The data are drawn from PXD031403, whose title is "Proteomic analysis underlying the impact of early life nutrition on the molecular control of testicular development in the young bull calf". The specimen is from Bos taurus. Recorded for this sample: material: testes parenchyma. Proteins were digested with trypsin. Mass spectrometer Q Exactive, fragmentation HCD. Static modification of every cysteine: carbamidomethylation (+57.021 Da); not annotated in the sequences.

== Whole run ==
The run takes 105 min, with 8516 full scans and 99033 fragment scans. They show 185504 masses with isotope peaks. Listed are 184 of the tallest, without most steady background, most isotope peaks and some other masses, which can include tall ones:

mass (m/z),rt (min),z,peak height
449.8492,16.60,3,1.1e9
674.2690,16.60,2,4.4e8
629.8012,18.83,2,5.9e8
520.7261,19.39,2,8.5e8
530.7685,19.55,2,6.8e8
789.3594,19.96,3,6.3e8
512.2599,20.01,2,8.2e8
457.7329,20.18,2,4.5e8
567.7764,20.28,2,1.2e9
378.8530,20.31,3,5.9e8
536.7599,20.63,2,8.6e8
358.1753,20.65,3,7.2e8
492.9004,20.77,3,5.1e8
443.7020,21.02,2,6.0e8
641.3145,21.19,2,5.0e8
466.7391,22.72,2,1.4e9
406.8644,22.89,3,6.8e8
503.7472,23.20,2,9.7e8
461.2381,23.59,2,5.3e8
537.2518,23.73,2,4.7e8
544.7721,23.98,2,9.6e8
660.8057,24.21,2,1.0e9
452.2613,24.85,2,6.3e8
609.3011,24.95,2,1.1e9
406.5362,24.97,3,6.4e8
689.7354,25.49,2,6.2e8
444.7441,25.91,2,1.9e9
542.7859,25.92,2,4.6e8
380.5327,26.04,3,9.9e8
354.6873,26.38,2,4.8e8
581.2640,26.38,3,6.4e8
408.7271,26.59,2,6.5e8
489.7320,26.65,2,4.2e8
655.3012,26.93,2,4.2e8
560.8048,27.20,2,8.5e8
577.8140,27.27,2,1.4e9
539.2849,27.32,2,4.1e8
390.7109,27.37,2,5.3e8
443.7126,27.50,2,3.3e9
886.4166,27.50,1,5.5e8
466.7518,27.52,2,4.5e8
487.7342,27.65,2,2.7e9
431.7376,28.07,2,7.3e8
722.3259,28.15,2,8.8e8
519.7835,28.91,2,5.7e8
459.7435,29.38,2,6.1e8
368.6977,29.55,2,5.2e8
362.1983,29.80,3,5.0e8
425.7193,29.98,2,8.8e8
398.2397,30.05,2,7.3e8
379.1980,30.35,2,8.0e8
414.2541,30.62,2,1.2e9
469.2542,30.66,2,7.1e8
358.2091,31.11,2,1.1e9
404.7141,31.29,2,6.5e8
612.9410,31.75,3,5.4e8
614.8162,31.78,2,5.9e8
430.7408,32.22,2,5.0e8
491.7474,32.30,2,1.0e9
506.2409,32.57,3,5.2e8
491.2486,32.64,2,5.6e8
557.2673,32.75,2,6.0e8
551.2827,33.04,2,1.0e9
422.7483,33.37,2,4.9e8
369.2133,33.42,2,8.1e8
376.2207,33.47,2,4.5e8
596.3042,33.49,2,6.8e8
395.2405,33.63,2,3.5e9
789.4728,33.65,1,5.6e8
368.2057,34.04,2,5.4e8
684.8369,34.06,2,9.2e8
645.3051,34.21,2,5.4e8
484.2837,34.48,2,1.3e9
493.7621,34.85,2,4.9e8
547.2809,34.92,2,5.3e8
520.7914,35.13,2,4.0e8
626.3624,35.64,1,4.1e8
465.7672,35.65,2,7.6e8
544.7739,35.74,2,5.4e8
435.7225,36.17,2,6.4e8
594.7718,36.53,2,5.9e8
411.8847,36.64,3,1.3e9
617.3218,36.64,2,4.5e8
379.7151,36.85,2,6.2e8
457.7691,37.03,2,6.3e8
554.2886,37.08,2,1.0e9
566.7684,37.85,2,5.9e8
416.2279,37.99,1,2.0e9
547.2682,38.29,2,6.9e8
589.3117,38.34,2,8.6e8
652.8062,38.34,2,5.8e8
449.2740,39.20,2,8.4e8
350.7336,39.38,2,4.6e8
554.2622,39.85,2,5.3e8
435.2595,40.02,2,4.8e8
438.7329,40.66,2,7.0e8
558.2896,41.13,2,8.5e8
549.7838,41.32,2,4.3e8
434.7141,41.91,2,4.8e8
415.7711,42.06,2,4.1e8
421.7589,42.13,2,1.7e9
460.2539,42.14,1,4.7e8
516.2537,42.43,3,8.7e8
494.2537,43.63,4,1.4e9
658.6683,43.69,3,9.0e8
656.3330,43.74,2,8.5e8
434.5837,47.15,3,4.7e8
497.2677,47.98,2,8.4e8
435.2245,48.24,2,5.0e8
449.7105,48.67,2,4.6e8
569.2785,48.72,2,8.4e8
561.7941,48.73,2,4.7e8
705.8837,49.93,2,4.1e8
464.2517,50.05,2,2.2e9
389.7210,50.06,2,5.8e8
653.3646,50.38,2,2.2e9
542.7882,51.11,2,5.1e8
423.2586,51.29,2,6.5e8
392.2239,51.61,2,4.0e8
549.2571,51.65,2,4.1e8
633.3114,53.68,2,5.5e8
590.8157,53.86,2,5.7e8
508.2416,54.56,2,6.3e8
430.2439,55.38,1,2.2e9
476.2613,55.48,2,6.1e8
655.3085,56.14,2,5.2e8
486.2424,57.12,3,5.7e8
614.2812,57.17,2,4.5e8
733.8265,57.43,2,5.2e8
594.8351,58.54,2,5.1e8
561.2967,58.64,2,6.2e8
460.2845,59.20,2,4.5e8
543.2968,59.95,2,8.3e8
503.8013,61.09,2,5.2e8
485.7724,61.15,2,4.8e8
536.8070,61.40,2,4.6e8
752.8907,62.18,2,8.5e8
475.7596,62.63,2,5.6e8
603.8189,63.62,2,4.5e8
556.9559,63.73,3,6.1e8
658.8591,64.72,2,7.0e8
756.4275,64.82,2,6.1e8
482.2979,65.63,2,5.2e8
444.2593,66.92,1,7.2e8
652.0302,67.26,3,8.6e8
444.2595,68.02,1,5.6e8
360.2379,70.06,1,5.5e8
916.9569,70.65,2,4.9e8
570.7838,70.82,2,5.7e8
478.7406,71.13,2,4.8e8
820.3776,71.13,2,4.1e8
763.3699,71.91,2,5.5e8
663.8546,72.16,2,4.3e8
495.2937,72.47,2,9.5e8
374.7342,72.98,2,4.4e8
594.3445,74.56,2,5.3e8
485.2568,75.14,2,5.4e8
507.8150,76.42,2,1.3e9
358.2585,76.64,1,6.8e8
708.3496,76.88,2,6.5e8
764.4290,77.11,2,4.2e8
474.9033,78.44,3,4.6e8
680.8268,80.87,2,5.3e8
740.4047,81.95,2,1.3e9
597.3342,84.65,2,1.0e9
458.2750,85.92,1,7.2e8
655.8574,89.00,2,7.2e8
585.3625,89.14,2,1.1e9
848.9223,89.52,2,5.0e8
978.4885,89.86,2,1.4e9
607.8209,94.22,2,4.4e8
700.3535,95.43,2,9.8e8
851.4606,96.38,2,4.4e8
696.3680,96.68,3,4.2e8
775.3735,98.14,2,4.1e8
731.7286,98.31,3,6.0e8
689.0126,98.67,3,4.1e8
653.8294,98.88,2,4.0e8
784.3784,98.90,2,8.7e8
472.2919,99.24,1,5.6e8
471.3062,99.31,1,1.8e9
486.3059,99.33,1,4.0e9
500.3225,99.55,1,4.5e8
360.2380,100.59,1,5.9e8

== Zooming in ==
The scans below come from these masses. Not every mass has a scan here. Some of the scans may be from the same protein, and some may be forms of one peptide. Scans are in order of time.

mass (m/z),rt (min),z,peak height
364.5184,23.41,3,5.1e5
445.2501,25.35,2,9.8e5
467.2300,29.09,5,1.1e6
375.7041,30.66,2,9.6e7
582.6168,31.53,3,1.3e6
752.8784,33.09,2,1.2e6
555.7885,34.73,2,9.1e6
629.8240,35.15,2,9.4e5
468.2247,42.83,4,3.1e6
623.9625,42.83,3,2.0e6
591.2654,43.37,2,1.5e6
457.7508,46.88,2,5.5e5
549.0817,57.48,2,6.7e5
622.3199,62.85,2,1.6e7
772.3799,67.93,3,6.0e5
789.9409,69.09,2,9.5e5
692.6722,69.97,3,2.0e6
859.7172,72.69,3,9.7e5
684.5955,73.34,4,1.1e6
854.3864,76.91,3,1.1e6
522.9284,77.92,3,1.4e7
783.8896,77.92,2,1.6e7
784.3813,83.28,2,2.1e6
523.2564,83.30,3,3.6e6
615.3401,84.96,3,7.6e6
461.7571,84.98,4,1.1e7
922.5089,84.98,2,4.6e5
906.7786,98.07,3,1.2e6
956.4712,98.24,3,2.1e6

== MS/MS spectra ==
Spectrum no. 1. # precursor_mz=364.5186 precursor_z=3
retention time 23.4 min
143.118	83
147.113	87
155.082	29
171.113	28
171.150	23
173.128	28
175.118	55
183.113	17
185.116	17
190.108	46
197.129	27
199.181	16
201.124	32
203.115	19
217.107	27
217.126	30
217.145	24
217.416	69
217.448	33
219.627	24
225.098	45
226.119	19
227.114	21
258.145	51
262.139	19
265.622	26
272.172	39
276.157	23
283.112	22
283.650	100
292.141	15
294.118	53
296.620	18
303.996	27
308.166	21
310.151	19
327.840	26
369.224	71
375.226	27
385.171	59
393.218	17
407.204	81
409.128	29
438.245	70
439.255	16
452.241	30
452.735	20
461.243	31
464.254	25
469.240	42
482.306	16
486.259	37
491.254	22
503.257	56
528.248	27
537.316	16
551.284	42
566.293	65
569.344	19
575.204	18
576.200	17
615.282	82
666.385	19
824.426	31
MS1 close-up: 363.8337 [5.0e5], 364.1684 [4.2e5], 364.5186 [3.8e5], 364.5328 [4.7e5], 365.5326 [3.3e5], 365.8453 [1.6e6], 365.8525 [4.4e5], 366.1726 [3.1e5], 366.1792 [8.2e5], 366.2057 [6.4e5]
Hits:
1. QCHPSLPPR - 0.90
From: Primary amine oxidase, liver isozyme (Q29437)
Explained peaks:
175.118 → y1+
185.116 → y3++
272.172 → y2+
296.620 → b5-H2O++
369.224 → y3+
393.218 → y7-H2O++
409.128 → b3-NH3+
482.306 → y4+
569.344 → y5+
666.385 → y6+

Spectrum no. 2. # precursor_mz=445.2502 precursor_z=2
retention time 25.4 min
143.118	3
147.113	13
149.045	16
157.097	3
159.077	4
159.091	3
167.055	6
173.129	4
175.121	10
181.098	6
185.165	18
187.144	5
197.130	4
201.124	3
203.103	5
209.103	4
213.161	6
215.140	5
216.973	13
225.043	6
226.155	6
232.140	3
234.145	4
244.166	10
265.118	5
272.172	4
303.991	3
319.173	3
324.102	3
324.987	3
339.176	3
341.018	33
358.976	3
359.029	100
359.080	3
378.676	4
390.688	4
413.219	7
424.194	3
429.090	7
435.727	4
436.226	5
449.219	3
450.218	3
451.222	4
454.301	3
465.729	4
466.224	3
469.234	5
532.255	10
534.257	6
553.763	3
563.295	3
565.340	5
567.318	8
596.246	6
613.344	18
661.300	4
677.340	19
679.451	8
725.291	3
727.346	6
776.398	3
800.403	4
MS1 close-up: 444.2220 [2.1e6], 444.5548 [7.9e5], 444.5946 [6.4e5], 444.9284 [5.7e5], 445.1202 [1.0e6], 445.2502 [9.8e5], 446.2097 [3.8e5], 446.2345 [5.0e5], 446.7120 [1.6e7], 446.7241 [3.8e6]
Hits:
1. LVNM[Oxidation]QLR - 0.90
From: Ferritin light chain (FTL, O46415)
Explained peaks:
175.121 → y1+
185.165 → a2+
213.161 → b2+
339.176 → y5++
563.295 → y4+
613.344 → y5-CH4SO+
677.340 → y5+
776.398 → y6+

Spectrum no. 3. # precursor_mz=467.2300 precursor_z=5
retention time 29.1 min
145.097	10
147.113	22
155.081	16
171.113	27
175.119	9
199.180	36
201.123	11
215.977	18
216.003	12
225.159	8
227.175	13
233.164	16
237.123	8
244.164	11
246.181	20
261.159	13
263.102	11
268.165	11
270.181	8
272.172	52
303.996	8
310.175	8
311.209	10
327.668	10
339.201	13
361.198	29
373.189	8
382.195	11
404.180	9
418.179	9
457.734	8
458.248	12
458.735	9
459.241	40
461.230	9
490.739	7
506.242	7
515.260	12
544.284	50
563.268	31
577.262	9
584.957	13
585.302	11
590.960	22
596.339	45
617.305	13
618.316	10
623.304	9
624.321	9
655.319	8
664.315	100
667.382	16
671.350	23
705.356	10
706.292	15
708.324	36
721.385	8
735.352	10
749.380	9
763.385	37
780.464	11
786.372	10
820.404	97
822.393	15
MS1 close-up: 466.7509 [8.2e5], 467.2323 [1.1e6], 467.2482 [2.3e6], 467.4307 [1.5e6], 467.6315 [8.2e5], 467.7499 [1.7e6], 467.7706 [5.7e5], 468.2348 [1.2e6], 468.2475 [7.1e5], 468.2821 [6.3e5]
Hits:
1. YGNQVGEHTLGPVHTHSAHYK - 0.90
From: Primary amine oxidase, liver isozyme (Q29437)
Explained peaks:
147.113 → y1+
310.175 → y2+
490.739 → y8++
590.960 → y16+++
617.305 → y11++
Further peaks fit a co-eluting peptide: LGVTSDDVK, charge 2, m/z 467.25; its peaks: b2+ 171.113, y2+ 246.181, b3+ 270.181, y5+ 563.268, y6+ 664.315, y7+ 763.385, y8+ 820.404

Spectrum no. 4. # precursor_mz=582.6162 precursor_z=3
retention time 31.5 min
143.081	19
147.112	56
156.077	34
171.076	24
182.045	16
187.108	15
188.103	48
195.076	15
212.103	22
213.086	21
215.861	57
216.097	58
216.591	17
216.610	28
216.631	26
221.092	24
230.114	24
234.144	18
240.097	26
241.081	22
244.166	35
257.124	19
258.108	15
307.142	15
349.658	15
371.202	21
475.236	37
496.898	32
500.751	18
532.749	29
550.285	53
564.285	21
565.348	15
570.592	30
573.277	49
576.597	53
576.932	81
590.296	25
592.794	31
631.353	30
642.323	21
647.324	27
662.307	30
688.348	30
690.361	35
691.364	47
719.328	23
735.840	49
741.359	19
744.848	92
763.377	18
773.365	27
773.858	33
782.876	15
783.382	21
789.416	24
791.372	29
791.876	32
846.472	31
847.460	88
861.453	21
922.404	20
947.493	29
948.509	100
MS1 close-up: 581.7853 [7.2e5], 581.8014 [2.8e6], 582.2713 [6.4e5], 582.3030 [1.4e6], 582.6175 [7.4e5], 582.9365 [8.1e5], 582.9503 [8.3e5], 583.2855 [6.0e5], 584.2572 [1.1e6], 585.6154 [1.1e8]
Hits:
1. YGNQVGEHTLGPVHTH - 0.99
From: Primary amine oxidase, liver isozyme (Q29437)
Explained peaks:
156.077 → y1+
221.092 → b2+
257.124 → y2+
307.142 → a3+
475.236 → y4-H2O+
564.285 → y10++
576.932 → p-NH3+++
590.296 → y5+
592.794 → y11++
642.323 → y12++
647.324 → y6+
763.377 → y14++
782.876 → y15-H2O++
783.382 → y15-NH3++
791.876 → y15++
861.453 → y8+

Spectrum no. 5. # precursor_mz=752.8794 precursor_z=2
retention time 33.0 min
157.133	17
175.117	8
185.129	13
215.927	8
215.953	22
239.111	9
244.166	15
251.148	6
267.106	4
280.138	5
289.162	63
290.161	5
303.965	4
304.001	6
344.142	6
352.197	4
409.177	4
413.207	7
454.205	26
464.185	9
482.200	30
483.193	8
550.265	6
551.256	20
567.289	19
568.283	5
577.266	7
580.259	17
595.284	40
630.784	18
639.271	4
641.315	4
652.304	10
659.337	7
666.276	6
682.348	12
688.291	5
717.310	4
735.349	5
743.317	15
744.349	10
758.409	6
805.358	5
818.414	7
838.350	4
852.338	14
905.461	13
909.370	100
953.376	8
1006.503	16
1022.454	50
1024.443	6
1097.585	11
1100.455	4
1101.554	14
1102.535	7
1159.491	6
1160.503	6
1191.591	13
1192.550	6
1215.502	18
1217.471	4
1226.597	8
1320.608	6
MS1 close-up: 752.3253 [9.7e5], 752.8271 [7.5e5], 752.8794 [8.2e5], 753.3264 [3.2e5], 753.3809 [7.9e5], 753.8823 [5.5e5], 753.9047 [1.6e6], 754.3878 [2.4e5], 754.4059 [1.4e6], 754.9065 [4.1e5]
Hits:
1. ALEGQTSTESSGLPK - 0.90
From: SH3 domain containing 19 (SH3D19, A0AAA9S1V3)
Explained peaks:
157.133 → a2+
185.129 → b2+
244.166 → y2+
652.304 → y13-NH3++
818.414 → y8+
905.461 → y9+
1006.503 → y10+
1191.591 → y12+
1320.608 → y13+

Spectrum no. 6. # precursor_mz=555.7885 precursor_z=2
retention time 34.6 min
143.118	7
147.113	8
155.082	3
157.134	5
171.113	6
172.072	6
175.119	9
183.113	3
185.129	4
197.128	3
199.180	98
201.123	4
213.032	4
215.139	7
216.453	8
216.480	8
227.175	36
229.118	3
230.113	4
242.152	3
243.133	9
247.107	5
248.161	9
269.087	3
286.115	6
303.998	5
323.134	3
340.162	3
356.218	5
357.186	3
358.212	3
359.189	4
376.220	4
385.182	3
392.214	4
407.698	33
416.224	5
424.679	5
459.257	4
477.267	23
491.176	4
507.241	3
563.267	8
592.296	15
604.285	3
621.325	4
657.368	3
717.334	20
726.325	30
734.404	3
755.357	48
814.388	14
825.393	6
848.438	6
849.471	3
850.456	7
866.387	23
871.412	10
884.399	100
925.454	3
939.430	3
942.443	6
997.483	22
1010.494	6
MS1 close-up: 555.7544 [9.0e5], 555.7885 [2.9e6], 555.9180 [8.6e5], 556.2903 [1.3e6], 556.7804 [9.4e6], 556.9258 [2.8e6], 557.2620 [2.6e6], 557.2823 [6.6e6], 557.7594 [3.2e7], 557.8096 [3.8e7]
Hits:
1. LLEYDTQTK - 0.99
From: Adipocyte plasma membrane-associated protein (APMAP, Q3T0E5)
Explained peaks:
147.113 → y1+
199.180 → a2+
215.139 → internal LE-CO
227.175 → b2+
230.113 → internal TQ
243.133 → internal LE
248.161 → y2+
356.218 → b3+
358.212 → y3-H2O+
359.189 → y3-NH3+
376.220 → y3+
459.257 → y4-H2O+
477.267 → y4+
592.296 → y5+
755.357 → y6+
866.387 → y7-H2O+
884.399 → y7+
997.483 → y8+
Further peaks fit a co-eluting peptide: GNNVYCLDR, charge 2, m/z 555.76; its peaks: b2+ 172.072, y1+ 175.119, b3+ 286.115, b4+ 385.182, y5+ 726.325, y6+ 825.393, y7+ 939.430

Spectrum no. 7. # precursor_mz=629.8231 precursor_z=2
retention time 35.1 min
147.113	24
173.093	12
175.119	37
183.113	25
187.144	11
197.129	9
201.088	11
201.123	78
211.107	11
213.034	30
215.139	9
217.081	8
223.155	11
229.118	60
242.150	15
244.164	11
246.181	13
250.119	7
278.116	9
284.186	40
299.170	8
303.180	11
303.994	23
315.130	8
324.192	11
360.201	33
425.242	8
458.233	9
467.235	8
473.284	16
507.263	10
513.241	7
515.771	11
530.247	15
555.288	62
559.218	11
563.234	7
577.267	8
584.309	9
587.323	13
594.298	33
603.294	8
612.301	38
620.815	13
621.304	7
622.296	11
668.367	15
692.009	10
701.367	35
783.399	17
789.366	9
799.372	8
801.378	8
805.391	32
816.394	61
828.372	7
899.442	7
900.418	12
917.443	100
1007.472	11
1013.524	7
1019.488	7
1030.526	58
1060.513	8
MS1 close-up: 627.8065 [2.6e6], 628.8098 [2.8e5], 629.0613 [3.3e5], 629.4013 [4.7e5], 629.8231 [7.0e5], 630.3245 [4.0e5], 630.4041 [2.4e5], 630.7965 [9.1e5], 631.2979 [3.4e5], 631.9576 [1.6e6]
Hits:
1. EVLTDNNLGQR - 0.99
From: Homeobox protein cut-like (CUX1, F1N693)
Explained peaks:
175.119 → y1+
187.144 → internal LT-CO
197.129 → internal LT-H2O
201.123 → a2+
211.107 → b2-H2O+
215.139 → internal LT
217.081 → internal TD
229.118 → b2+
299.170 → internal LGQ
303.180 → y2+
324.192 → b3-H2O+
360.201 → y3+
425.242 → b4-H2O+
473.284 → y4+
515.771 → y9++
587.323 → y5+
620.815 → p-H2O++
621.304 → p-NH3++
701.367 → y6+
799.372 → y7-NH3+
816.394 → y7+
899.442 → b8+
900.418 → y8-NH3+
917.443 → y8+
1030.526 → y9+
Further peaks fit a co-eluting peptide: AENYDIPPADR, charge 2, m/z 630.80; its peaks: b2+ 201.088, b3+ 315.130, y4+ 458.233, y5+ 555.288, y7+ 783.399

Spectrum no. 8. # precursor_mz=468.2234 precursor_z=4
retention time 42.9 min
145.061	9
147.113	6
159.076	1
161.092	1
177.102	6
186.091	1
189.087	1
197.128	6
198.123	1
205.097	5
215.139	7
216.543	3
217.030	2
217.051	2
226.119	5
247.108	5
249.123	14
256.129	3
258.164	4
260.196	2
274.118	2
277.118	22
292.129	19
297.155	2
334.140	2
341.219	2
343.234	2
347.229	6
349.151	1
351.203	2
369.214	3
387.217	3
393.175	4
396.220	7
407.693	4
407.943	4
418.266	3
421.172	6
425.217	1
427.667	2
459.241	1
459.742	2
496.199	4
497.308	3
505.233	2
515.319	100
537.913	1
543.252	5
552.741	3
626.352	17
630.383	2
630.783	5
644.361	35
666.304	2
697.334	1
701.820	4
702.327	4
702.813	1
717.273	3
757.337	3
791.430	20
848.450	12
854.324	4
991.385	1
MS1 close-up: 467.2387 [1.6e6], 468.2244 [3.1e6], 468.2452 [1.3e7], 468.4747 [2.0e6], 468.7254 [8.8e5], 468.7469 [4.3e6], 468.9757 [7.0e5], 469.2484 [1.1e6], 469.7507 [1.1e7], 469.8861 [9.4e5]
Hits:
1. ELPQAAGVLHHCCSYK - 0.90
From: Primary amine oxidase, liver isozyme (Q29437) (or a close relative)
Explained peaks:
147.113 → y1+
215.139 → a2+
407.693 → y14++++
407.943 → y14++++ isotope
427.667 → y6++
496.199 → y7++
543.252 → y14+++
552.741 → y8++
630.783 → y10++
666.304 → y11++
701.820 → y12++
702.327 → y12++ isotope
717.273 → y5+
757.337 → y13-NH3++
854.324 → y6+
991.385 → y7+
Further peaks fit a co-eluting peptide: SGFEPASLK, charge 2, m/z 468.24; its peaks: b2+ 145.061, y2+ 260.196, b3+ 292.129, y3+ 347.229, y4+ 418.266, b4+ 421.172, y5+ 515.319, y6+ 644.361, y7+ 791.430, y8+ 848.450

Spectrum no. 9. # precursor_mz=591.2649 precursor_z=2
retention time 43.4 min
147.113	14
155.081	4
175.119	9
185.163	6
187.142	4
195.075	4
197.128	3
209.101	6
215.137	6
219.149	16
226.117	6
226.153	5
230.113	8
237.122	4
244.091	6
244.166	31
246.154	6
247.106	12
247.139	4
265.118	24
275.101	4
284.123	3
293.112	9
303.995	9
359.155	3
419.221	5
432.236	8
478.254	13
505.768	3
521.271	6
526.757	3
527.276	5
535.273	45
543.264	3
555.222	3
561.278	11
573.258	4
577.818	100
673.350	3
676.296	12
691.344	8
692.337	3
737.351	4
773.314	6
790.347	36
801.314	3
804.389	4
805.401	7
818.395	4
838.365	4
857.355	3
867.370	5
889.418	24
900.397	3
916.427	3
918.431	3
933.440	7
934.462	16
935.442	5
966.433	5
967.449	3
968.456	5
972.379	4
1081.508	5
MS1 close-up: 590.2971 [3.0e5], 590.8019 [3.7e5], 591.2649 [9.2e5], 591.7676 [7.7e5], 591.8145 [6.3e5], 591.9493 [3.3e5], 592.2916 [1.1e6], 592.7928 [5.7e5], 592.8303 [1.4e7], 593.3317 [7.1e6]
Hits:
1. EYVNDEWAR - 0.99
From: SH3 domain containing 19 (SH3D19, A0AAA9S1V3)
Explained peaks:
175.119 → y1+
246.154 → y2+
265.118 → a2+
275.101 → b2-H2O+
293.112 → b2+
432.236 → y3+
543.264 → y4-H2O+
561.278 → y4+
676.296 → y5+
773.314 → y6-NH3+
790.347 → y6+
889.418 → y7+

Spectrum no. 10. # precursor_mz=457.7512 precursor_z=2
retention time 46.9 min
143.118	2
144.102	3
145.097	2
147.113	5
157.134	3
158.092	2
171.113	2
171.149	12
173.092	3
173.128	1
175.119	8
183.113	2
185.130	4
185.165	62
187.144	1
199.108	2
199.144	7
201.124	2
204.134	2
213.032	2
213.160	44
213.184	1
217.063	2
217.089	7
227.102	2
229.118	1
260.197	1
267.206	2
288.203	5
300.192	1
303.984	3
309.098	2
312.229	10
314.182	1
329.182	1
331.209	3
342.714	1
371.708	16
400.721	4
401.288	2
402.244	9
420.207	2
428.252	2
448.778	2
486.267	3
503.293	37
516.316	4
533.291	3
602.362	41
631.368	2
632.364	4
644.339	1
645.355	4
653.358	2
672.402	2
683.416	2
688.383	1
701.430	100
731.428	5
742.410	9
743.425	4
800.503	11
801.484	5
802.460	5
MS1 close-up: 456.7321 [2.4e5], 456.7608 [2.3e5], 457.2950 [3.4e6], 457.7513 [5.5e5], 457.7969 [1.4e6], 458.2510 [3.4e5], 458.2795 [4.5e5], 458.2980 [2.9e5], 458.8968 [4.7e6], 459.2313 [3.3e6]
Hits:
1. ATPEDLIR - 0.90
From: Spindle and centriole-associated protein 1 (SPICE1, A0A3Q1MCE3)
Explained peaks:
145.097 → a2+
158.092 → y1-NH3+
173.092 → b2+
175.119 → y1+
288.203 → y2+
314.182 → y5-H2O++
371.708 → y6++
401.288 → y3+
516.316 → y4+
645.355 → y5+
742.410 → y6+
Further peaks fit a co-eluting peptide: IAVVLTDGK, charge 2, m/z 458.28; its peaks: y1+ 147.113, b2+ 185.130, y2+ 204.134, y4+ 420.207, y5+ 533.291, y6+ 632.364, y7+ 731.428

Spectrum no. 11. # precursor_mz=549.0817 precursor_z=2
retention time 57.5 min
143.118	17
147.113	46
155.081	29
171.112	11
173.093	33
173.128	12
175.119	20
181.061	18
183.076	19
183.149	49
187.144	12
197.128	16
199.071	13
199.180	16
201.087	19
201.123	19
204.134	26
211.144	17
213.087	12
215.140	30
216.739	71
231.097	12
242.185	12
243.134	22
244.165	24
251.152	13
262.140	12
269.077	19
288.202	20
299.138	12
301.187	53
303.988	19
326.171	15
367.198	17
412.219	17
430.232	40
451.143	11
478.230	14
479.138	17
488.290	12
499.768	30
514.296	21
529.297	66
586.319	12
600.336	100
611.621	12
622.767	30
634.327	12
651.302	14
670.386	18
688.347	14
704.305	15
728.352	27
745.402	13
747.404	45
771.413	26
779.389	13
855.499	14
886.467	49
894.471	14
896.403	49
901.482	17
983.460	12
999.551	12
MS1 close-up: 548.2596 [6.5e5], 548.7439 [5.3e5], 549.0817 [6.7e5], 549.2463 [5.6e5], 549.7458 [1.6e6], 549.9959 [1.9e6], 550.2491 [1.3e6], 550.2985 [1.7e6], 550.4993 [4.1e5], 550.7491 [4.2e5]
Hits: no confident match

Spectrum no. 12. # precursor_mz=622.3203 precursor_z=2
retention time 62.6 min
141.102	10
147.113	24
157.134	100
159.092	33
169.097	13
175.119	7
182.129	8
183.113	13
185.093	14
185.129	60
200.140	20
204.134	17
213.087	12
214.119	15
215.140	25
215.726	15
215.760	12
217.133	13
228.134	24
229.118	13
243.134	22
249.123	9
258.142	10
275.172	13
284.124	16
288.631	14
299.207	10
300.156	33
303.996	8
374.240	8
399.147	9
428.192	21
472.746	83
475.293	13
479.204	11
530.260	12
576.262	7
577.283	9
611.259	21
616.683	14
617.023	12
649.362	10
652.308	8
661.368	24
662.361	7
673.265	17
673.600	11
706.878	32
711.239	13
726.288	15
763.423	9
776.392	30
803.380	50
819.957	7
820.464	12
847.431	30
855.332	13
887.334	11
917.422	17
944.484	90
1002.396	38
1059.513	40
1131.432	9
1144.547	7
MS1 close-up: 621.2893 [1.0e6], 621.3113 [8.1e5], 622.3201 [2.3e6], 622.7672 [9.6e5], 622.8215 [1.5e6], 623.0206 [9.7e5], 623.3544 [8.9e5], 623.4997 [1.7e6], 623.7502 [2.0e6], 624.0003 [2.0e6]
Hits:
1. ALDPADWTVQK - 0.99
From: Primary amine oxidase, liver isozyme (Q29437)
Explained peaks:
141.102 → internal PA-CO
147.113 → y1+
157.134 → a2+
159.092 → imm(W)
169.097 → internal PA
185.093 → internal DP-CO
185.129 → b2+
200.140 → internal VQ-CO
213.087 → internal DP
228.134 → internal VQ
229.118 → internal LD
258.142 → y2-NH3+
275.172 → y2+
284.124 → internal DPA
300.156 → b3+
374.240 → y3+
472.746 → y8++
475.293 → y4+
530.260 → y9++
661.368 → y5+
776.392 → y6+
847.431 → y7+
944.484 → y8+
1059.513 → y9+

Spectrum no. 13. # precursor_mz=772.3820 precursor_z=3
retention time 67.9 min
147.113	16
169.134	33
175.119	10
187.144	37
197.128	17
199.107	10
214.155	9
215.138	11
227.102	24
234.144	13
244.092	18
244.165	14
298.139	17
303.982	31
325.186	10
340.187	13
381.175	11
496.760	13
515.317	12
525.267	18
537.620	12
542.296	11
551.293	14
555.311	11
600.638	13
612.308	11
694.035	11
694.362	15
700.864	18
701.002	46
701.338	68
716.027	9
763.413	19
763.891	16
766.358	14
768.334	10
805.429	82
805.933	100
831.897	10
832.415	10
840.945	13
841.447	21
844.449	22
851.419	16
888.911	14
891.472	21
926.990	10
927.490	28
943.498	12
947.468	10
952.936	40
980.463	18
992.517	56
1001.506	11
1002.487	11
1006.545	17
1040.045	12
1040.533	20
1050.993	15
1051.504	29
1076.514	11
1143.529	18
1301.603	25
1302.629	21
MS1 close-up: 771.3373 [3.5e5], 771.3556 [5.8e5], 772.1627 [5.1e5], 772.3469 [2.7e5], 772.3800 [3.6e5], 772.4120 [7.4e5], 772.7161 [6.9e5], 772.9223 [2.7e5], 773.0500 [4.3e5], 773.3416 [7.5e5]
Hits:
1. TLPVGADIQNSSDESHLFTQR - 0.90
From: Spindle and centriole-associated protein 1 (SPICE1, A0A3Q1MCE3)
Explained peaks:
175.119 → y1+
187.144 → a2+
197.128 → b2-H2O+
215.138 → b2+
551.293 → y4+
701.002 → y19+++
701.338 → y19+++ isotope
888.911 → y15++
952.936 → y17++
992.517 → b10-NH3+
1002.487 → y18++
1050.993 → y19++
1051.504 → y19++ isotope

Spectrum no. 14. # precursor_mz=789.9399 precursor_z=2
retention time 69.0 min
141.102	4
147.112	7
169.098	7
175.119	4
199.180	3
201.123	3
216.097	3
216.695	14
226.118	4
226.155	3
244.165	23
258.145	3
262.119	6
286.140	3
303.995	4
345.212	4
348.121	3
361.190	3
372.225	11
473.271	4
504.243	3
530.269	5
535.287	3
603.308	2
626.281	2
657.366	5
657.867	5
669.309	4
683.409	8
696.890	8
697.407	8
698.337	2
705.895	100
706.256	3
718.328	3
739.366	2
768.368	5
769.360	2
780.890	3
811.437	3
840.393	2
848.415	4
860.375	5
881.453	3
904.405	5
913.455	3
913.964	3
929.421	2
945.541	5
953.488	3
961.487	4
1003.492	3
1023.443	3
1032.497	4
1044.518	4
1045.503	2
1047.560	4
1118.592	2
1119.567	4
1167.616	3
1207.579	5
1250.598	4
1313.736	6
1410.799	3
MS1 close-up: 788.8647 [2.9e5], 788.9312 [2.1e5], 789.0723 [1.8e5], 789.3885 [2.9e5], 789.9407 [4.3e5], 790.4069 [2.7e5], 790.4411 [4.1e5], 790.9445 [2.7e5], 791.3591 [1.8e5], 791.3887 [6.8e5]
Hits:
1. PAPPSQTDITLLTPK - 0.50
From: Homeobox protein cut-like (CUX1, F1N693), if the peptide is right
Explained peaks:
141.102 → a2+
147.112 → y1+
169.098 → b2+
216.097 → internal SQ
226.155 → y2-H2O+
244.165 → y2+
345.212 → y3+
626.281 → internal PPSQTD
657.366 → y12++
657.867 → y12++ isotope
696.890 → y13-H2O++
705.895 → y13++
1313.736 → y12+
1410.799 → y13+

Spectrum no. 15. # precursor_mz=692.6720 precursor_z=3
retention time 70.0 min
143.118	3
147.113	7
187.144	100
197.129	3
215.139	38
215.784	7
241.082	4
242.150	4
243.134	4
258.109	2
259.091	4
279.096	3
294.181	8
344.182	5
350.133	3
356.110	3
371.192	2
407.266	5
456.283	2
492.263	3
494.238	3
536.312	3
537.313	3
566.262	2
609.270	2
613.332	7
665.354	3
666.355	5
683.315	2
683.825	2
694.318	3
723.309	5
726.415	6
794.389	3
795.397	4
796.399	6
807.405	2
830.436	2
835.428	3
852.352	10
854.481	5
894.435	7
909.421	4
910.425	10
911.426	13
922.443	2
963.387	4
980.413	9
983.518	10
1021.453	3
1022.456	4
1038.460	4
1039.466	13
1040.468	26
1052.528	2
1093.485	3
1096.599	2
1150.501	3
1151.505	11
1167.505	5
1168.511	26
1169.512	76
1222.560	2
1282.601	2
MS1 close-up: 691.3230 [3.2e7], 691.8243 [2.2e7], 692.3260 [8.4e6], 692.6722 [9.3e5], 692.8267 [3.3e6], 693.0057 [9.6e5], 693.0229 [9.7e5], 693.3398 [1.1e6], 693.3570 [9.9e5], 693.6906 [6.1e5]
Hits:
1. ERDVILQELQENDTSMR - 0.90
From: Cytochrome b-c1 complex subunit 1, mitochondrial (UQCRC1, P31800)
Explained peaks:
492.263 → b8++
494.238 → y4+
609.270 → y5+
613.332 → b5+
723.309 → y6+
726.415 → b6+
852.352 → y7+
854.481 → b7+
963.387 → y8-NH3+
980.413 → y8+
983.518 → b8+
1093.485 → y9+
1096.599 → b9+
1222.560 → y10+
Further peaks fit a co-eluting peptide: TLEEDEEELFK, charge 2, m/z 691.32; its peaks: y1+ 147.113, b2+ 215.139, y2+ 294.181, b3+ 344.182, y3+ 407.266, y4+ 536.312, y5+ 665.354, y7+ 909.421, y8+ 1038.460, y9+ 1167.505

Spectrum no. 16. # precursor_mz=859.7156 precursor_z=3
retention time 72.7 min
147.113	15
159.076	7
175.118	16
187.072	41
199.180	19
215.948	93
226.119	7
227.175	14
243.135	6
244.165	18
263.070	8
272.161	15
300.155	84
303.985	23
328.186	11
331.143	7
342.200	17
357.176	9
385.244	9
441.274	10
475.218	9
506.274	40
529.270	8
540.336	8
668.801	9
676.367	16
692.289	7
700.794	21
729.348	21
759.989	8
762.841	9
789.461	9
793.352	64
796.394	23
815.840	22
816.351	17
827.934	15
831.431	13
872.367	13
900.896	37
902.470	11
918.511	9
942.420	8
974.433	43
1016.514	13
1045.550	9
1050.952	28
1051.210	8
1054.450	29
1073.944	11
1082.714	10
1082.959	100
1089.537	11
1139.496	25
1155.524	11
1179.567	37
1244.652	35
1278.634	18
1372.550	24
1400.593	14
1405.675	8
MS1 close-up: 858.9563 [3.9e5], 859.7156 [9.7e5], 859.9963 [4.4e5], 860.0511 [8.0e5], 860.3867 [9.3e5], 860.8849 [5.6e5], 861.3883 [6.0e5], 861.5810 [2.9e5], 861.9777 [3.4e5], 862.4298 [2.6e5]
Hits:
1. GELLGCFGLTEPNHGSDPSGM[Oxidation]ETR - 0.90
From: Glutaryl-CoA dehydrogenase, mitochondrial (GCDH, Q2KHZ9)
Explained peaks:
159.076 → a2+
175.118 → y1+
187.072 → b2+
199.180 → internal LL-CO
227.175 → internal LL
243.135 → internal EL
272.161 → a3+
300.155 → b3+
331.143 → internal LGC
668.801 → y13-CH4SO++
692.289 → y13-NH3++
700.794 → y13++
793.352 → y7+
815.840 → y15++
872.367 → y16++
900.896 → y17++
974.433 → y18++
1050.952 → y20-CH4SO++
1054.450 → y19++
1073.944 → y20-H2O++
1082.959 → y20++
1139.496 → y21++
1400.593 → y13+

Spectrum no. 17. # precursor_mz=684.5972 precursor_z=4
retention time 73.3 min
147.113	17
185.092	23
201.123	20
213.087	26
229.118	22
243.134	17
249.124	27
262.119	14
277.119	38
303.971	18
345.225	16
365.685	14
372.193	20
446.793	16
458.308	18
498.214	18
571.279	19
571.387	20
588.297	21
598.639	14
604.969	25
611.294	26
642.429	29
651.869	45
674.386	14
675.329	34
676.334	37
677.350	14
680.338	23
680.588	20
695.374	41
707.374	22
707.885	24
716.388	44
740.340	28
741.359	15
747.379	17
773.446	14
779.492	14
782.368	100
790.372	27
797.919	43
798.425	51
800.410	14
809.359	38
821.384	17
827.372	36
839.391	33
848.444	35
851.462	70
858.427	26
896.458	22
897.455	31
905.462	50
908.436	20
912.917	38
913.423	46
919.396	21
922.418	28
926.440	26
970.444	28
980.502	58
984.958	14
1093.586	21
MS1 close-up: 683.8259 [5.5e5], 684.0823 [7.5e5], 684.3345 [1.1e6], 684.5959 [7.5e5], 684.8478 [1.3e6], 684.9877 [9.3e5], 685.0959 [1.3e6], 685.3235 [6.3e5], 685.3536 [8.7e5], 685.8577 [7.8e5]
Hits:
1. HVM[Oxidation]NLESVNTYEGTHDIHALILGR - 0.99
From: Glutaryl-CoA dehydrogenase, mitochondrial (GCDH, Q2KHZ9)
Explained peaks:
345.225 → y3+
446.793 → y8++
458.308 → y4+
498.214 → b4+
571.387 → y5+
611.294 → b5+
642.429 → y6+
651.869 → y12++
680.338 → p-NH3++++
680.588 → p-NH3++++ isotope
716.388 → y13++
740.340 → b6+
779.492 → y7+
797.919 → y14++
798.425 → y14++ isotope
809.359 → b7-H2O+
827.372 → b7+
848.444 → y15++
896.458 → y16-H2O++
905.462 → y16++
908.436 → b8-H2O+
926.440 → b8+
Further peaks fit a co-eluting peptide: EFIEGVSQFSVK, charge 2, m/z 685.35; its peaks: y1+ 147.113, b2+ 277.119, y6+ 695.374, y8+ 851.462, y9+ 980.502, y10+ 1093.586

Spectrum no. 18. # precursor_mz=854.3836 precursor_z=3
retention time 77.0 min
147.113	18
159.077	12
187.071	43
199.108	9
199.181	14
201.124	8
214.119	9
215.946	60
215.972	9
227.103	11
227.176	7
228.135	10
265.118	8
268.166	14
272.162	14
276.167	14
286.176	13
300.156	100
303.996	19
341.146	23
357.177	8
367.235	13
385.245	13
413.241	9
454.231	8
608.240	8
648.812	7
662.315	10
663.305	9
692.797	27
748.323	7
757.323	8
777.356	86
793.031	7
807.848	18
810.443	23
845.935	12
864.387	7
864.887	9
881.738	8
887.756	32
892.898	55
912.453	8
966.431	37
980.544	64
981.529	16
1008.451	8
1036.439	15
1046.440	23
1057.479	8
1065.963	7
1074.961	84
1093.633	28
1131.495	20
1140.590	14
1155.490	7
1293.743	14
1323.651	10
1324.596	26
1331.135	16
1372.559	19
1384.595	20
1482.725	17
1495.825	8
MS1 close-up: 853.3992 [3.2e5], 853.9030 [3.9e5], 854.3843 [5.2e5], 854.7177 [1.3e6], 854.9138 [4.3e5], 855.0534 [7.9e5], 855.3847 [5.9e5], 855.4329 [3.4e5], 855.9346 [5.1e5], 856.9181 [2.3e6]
Compared with scan 16, the neutral mass is about 16.00 Da lighter. Recurring here: that scan's b2+ and b3+. Moved by the same mass, divided by the ion's charge: that scan's y13+ to 1384.595, y13++ to 692.797, y15++ to 807.848, y16++ to 864.387, y18++ to 966.431.
Hits:
1. GELLGCFGLTEPNHGSDPSGMETR - 0.99
From: Glutaryl-CoA dehydrogenase, mitochondrial (GCDH, Q2KHZ9)
Explained peaks:
159.077 → a2+
187.071 → b2+
199.108 → internal EP-CO
199.181 → internal LL-CO
227.103 → internal EP
227.176 → internal LL
272.162 → a3+
276.167 → y2+
300.156 → b3+
341.146 → internal EPN
385.245 → a4+
413.241 → b4+
608.240 → internal PNHGSD
692.797 → y13++
748.323 → y14-H2O++
757.323 → y14++
777.356 → b7+
807.848 → y15++
864.387 → y16++
864.887 → y16++ isotope
892.898 → b17++
966.431 → y18++
1036.439 → y10+
1046.440 → y19++
1065.963 → y20-H2O++
1074.961 → y20++
1131.495 → y21++
1155.490 → y11-H2O+
1384.595 → y13+

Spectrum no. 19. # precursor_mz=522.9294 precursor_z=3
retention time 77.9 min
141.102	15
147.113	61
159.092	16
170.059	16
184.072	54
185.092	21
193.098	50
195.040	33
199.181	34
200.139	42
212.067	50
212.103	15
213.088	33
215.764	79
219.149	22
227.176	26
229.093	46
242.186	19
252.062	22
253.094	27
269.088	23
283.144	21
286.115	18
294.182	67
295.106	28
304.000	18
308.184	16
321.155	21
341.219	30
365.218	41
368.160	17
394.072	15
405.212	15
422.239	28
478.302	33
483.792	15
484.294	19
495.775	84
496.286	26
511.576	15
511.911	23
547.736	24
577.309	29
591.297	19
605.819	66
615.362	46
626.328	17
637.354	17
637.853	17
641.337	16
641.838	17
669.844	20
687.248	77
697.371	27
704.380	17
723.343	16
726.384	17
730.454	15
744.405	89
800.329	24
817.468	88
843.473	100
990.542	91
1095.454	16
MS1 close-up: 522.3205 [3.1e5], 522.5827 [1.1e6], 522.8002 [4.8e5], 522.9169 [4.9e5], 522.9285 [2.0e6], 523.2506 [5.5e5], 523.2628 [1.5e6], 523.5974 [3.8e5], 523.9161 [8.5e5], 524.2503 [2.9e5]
Hits:
1. NNGAGYFVEHLAFK - 0.99
From: Cytochrome b-c1 complex subunit 1, mitochondrial (UQCRC1, P31800)
Explained peaks:
147.113 → y1+
212.067 → b2-NH3+
229.093 → b2+
269.088 → b3-NH3+
286.115 → b3+
294.182 → y2+
308.184 → y5++
365.218 → y3+
368.160 → internal GYF
422.239 → y7++
478.302 → y4+
495.775 → y8++
577.309 → y9++
605.819 → y10++
615.362 → y5+
641.337 → y11++
641.838 → y11++ isotope
669.844 → y12++
744.405 → y6+
843.473 → y7+
990.542 → y8+

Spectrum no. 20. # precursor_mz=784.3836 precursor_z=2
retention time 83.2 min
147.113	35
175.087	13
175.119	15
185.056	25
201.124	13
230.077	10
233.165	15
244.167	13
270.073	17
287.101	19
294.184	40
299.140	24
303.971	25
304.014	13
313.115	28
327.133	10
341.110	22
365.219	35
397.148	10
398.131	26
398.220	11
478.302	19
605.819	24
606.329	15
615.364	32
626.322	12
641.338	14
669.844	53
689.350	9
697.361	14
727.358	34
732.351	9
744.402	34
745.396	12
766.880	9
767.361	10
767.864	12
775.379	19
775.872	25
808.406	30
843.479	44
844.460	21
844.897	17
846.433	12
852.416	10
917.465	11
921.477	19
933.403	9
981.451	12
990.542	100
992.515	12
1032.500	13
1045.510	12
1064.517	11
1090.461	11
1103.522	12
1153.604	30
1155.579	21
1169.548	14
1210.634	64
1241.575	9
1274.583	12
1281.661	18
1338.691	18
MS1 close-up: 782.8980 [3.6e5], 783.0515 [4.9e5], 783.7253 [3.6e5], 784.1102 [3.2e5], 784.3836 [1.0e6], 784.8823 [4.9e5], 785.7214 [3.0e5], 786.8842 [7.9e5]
Compared with scan 19, this peptide measures about 0.99 Da heavier. The peaks in common include that scan's y4+, y5+, y6+, y7+, y8+, y10++, y11++ and y12++. Shifted by that mass: scan 19's b2+ to 230.077, b3+ to 287.101.
Hits:
1. NN[Deamidated]GAGYFVEHLAFK - 0.99
From: Cytochrome b-c1 complex subunit 1, mitochondrial (UQCRC1, P31800)
Explained peaks:
147.113 → y1+
230.077 → b2+
270.073 → b3-NH3+
287.101 → b3+
294.184 → y2+
341.110 → b4-NH3+
365.219 → y3+
397.148 → b5-H2O+
398.131 → b5-NH3+
478.302 → y4+
605.819 → y10++
615.364 → y5+
641.338 → y11++
669.844 → y12++
727.358 → y13++
744.402 → y6+
775.379 → p-H2O++
775.872 → p-NH3++
843.479 → y7+
990.542 → y8+
1090.461 → b10+
1153.604 → y9+
1210.634 → y10+
1274.583 → b12+
1281.661 → y11+
1338.691 → y12+

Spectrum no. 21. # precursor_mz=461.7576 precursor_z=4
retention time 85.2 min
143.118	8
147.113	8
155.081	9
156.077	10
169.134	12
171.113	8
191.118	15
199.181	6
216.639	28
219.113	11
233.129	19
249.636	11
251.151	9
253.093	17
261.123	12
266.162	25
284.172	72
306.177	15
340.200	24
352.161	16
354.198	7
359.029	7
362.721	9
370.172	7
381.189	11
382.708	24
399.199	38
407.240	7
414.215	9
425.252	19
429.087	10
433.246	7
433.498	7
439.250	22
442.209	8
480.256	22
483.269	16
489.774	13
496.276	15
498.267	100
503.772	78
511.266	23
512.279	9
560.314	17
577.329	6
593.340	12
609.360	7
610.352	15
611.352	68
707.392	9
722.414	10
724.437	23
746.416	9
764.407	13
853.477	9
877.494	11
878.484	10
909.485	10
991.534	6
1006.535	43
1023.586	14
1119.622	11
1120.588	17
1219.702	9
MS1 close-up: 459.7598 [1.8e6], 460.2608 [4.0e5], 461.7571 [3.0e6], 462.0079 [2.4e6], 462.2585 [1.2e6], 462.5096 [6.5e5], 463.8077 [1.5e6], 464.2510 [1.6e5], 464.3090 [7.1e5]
Hits:
1. GGPYLHPVGLELLVDHK - 0.99
From: Primary amine oxidase, liver isozyme (Q29437)
Explained peaks:
143.118 → internal GL-CO
147.113 → y1+
155.081 → internal GP
171.113 → internal GL
233.129 → internal PY-CO
249.636 → y4++
251.151 → internal LH
253.093 → internal DH
261.123 → internal PY
266.162 → y2-H2O+
284.172 → y2+
306.177 → y5++
352.161 → internal VDH
362.721 → y6++
381.189 → y3-H2O+
399.199 → y3+
407.240 → y11+++
414.215 → internal YLH
433.246 → y15++++
433.498 → y15++++ isotope
480.256 → y4-H2O+
496.276 → b10++
498.267 → y4+
511.266 → internal PYLH
577.329 → y15+++
593.340 → y5-H2O+
609.360 → internal PVGLEL
610.352 → y11++
611.352 → y5+
707.392 → internal PYLHPV
724.437 → y6+
853.477 → y7+
991.534 → b10+
1023.586 → y9+
1120.588 → b11+
1219.702 → y11+

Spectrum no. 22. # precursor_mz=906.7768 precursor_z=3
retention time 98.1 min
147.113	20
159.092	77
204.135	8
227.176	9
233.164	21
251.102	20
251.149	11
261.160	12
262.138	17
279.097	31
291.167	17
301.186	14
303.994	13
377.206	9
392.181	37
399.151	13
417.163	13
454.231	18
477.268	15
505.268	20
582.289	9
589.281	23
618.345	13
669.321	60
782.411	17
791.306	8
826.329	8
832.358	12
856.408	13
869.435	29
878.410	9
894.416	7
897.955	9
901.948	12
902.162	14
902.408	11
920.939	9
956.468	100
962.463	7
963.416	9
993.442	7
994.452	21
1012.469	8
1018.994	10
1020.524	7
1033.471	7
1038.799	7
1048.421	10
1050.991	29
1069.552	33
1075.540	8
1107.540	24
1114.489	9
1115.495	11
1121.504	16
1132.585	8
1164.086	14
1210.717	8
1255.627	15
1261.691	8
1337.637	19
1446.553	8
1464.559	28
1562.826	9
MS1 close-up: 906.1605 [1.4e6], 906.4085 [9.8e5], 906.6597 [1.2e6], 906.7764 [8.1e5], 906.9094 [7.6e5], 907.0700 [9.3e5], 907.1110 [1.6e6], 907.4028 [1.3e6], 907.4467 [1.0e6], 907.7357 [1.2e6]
Hits:
1. DYLLLLM[Oxidation]EGTDDGRLLEYDTQTK - 0.90
From: Adipocyte plasma membrane-associated protein (APMAP, Q3T0E5)
Explained peaks:
147.113 → y1+
251.102 → a2+
279.097 → b2+
392.181 → b3+
477.268 → y4+
505.268 → b4+
618.345 → b5+
856.408 → y15++
920.939 → y16++
994.452 → y17++
1018.994 → y18-CH4SO++
1050.991 → y18++
1075.540 → y19-CH4SO++
1107.540 → y19++
1164.086 → y20++
Further peaks fit a co-eluting peptide: EGETPGNFMEDEQWLSSISQYSGK, charge 3, m/z 907.07; its peaks: y2+ 204.135, y3+ 291.167, b4+ 417.163, y4+ 454.231, y5+ 582.289, y6+ 669.321, y7+ 782.411, y8+ 869.435, y9+ 956.468, y10+ 1069.552, y11+ 1255.627, b13+ 1464.559

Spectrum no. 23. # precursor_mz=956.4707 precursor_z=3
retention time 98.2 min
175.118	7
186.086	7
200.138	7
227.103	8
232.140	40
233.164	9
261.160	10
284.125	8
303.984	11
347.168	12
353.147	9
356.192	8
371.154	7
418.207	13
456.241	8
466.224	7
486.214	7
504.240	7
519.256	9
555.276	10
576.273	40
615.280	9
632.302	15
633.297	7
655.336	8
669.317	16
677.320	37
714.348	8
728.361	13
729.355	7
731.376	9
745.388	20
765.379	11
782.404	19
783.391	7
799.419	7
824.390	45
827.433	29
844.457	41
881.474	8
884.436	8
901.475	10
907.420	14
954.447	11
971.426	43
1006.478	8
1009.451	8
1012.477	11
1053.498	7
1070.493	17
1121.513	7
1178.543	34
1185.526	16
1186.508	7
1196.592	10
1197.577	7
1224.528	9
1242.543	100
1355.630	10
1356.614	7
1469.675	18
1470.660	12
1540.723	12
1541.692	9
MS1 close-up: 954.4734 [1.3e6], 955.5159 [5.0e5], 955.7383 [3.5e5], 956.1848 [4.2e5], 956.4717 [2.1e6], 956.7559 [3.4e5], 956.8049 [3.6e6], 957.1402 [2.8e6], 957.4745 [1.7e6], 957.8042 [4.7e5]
Hits:
1. LFENQLVGPESIANIGDVM[Oxidation]FTGTADGR - 0.99
From: Adipocyte plasma membrane-associated protein (APMAP, Q3T0E5)
Explained peaks:
175.118 → y1+
186.086 → internal AN
227.103 → internal PE
232.140 → y2+
233.164 → a2+
261.160 → b2+
284.125 → internal GPE
347.168 → y3+
356.192 → internal NQL
371.154 → internal GPES
418.207 → y4+
486.214 → y9++
504.240 → b4+
519.256 → y5+
576.273 → y6+
615.280 → b5-NH3+
632.302 → b5+
669.317 → y13-H2O++
677.320 → y7+
728.361 → b6-NH3+
745.388 → b6+
824.390 → y8+
827.433 → b7-NH3+
844.457 → b7+
901.475 → b8+
971.426 → y9+
1012.477 → y20++
1053.498 → y21-NH3++
1070.493 → y10+
1178.543 → y12-CH4SO+
1185.526 → y11+
1196.592 → b11-H2O+
1197.577 → b11-NH3+
1224.528 → y12-H2O+
1242.543 → y12+
1355.630 → y13+
1469.675 → y14+
1540.723 → y15+

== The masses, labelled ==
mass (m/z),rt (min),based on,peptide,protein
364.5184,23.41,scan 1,QCHPSLPPR,"Primary amine oxidase, liver isozyme (Q29437)"
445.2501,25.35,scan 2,LVNM[Oxidation]QLR,FTL
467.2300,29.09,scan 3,YGNQVGEHTLGPVHTHSAHYK,"Primary amine oxidase, liver isozyme (Q29437)"
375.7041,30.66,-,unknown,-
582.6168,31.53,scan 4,YGNQVGEHTLGPVHTH,"Primary amine oxidase, liver isozyme (Q29437)"
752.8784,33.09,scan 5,ALEGQTSTESSGLPK,SH3D19
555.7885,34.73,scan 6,LLEYDTQTK,APMAP
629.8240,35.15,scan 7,EVLTDNNLGQR,CUX1
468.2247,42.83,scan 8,ELPQAAGVLHHCCSYK,"Primary amine oxidase, liver isozyme (Q29437) (or a close relative)"
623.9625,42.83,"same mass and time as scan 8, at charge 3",ELPQAAGVLHHCCSYK,"Primary amine oxidase, liver isozyme (Q29437) (or a close relative)"
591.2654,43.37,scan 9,EYVNDEWAR,SH3D19
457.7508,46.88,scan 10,ATPEDLIR,SPICE1
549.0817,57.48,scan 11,unknown,-
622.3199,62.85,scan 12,ALDPADWTVQK,"Primary amine oxidase, liver isozyme (Q29437)"
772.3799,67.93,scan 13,TLPVGADIQNSSDESHLFTQR,SPICE1
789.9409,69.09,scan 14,PAPPSQTDITLLTPK (uncertain),"CUX1, if the peptide is right"
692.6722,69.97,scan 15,ERDVILQELQENDTSMR,UQCRC1
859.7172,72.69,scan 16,GELLGCFGLTEPNHGSDPSGM[Oxidation]ETR,GCDH
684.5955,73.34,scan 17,HVM[Oxidation]NLESVNTYEGTHDIHALILGR,GCDH
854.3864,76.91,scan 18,GELLGCFGLTEPNHGSDPSGMETR,GCDH
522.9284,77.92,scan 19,NNGAGYFVEHLAFK,UQCRC1
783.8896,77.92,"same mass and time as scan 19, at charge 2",NNGAGYFVEHLAFK,UQCRC1
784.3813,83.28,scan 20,NN[Deamidated]GAGYFVEHLAFK,UQCRC1
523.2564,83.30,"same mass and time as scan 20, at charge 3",NN[Deamidated]GAGYFVEHLAFK,UQCRC1
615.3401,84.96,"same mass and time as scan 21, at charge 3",GGPYLHPVGLELLVDHK,"Primary amine oxidase, liver isozyme (Q29437)"
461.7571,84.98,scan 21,GGPYLHPVGLELLVDHK,"Primary amine oxidase, liver isozyme (Q29437)"
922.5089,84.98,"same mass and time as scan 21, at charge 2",GGPYLHPVGLELLVDHK,"Primary amine oxidase, liver isozyme (Q29437)"
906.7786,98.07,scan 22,DYLLLLM[Oxidation]EGTDDGRLLEYDTQTK,APMAP
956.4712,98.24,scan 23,LFENQLVGPESIANIGDVM[Oxidation]FTGTADGR,APMAP

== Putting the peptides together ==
- Scans 1, 3, 4, 8, 12 and 21: 6 peptides of Primary amine oxidase, liver isozyme (Q29437). These scans cover residues 31-39, 186-201, 235-262 and 506-526 of its 762 residues. 1 of the peptides could also come from a close relative.
- Scans 5 and 9: 2 peptides of SH3 domain containing 19 (SH3D19, A0AAA9S1V3). These scans cover residues 293-307 and 872-880 of its 1060 residues.
- Scans 6, 22 and 23: 3 peptides of Adipocyte plasma membrane-associated protein (APMAP, Q3T0E5). These scans cover residues 93-119 and 224-246 of its 412 residues.
- Scans 10 and 13: 2 peptides of Spindle and centriole-associated protein 1 (SPICE1, A0A3Q1MCE3). These scans cover residues 43-50 and 585-605 of its 947 residues.
- Scans 15, 19 and 20: 2 peptides of Cytochrome b-c1 complex subunit 1, mitochondrial (UQCRC1, P31800). These scans cover residues 86-99 and 164-180 of its 480 residues.
- Scans 16, 17 and 18: 2 peptides of Glutaryl-CoA dehydrogenase, mitochondrial (GCDH, Q2KHZ9). These scans cover residues 171-194 and 403-426 of its 438 residues.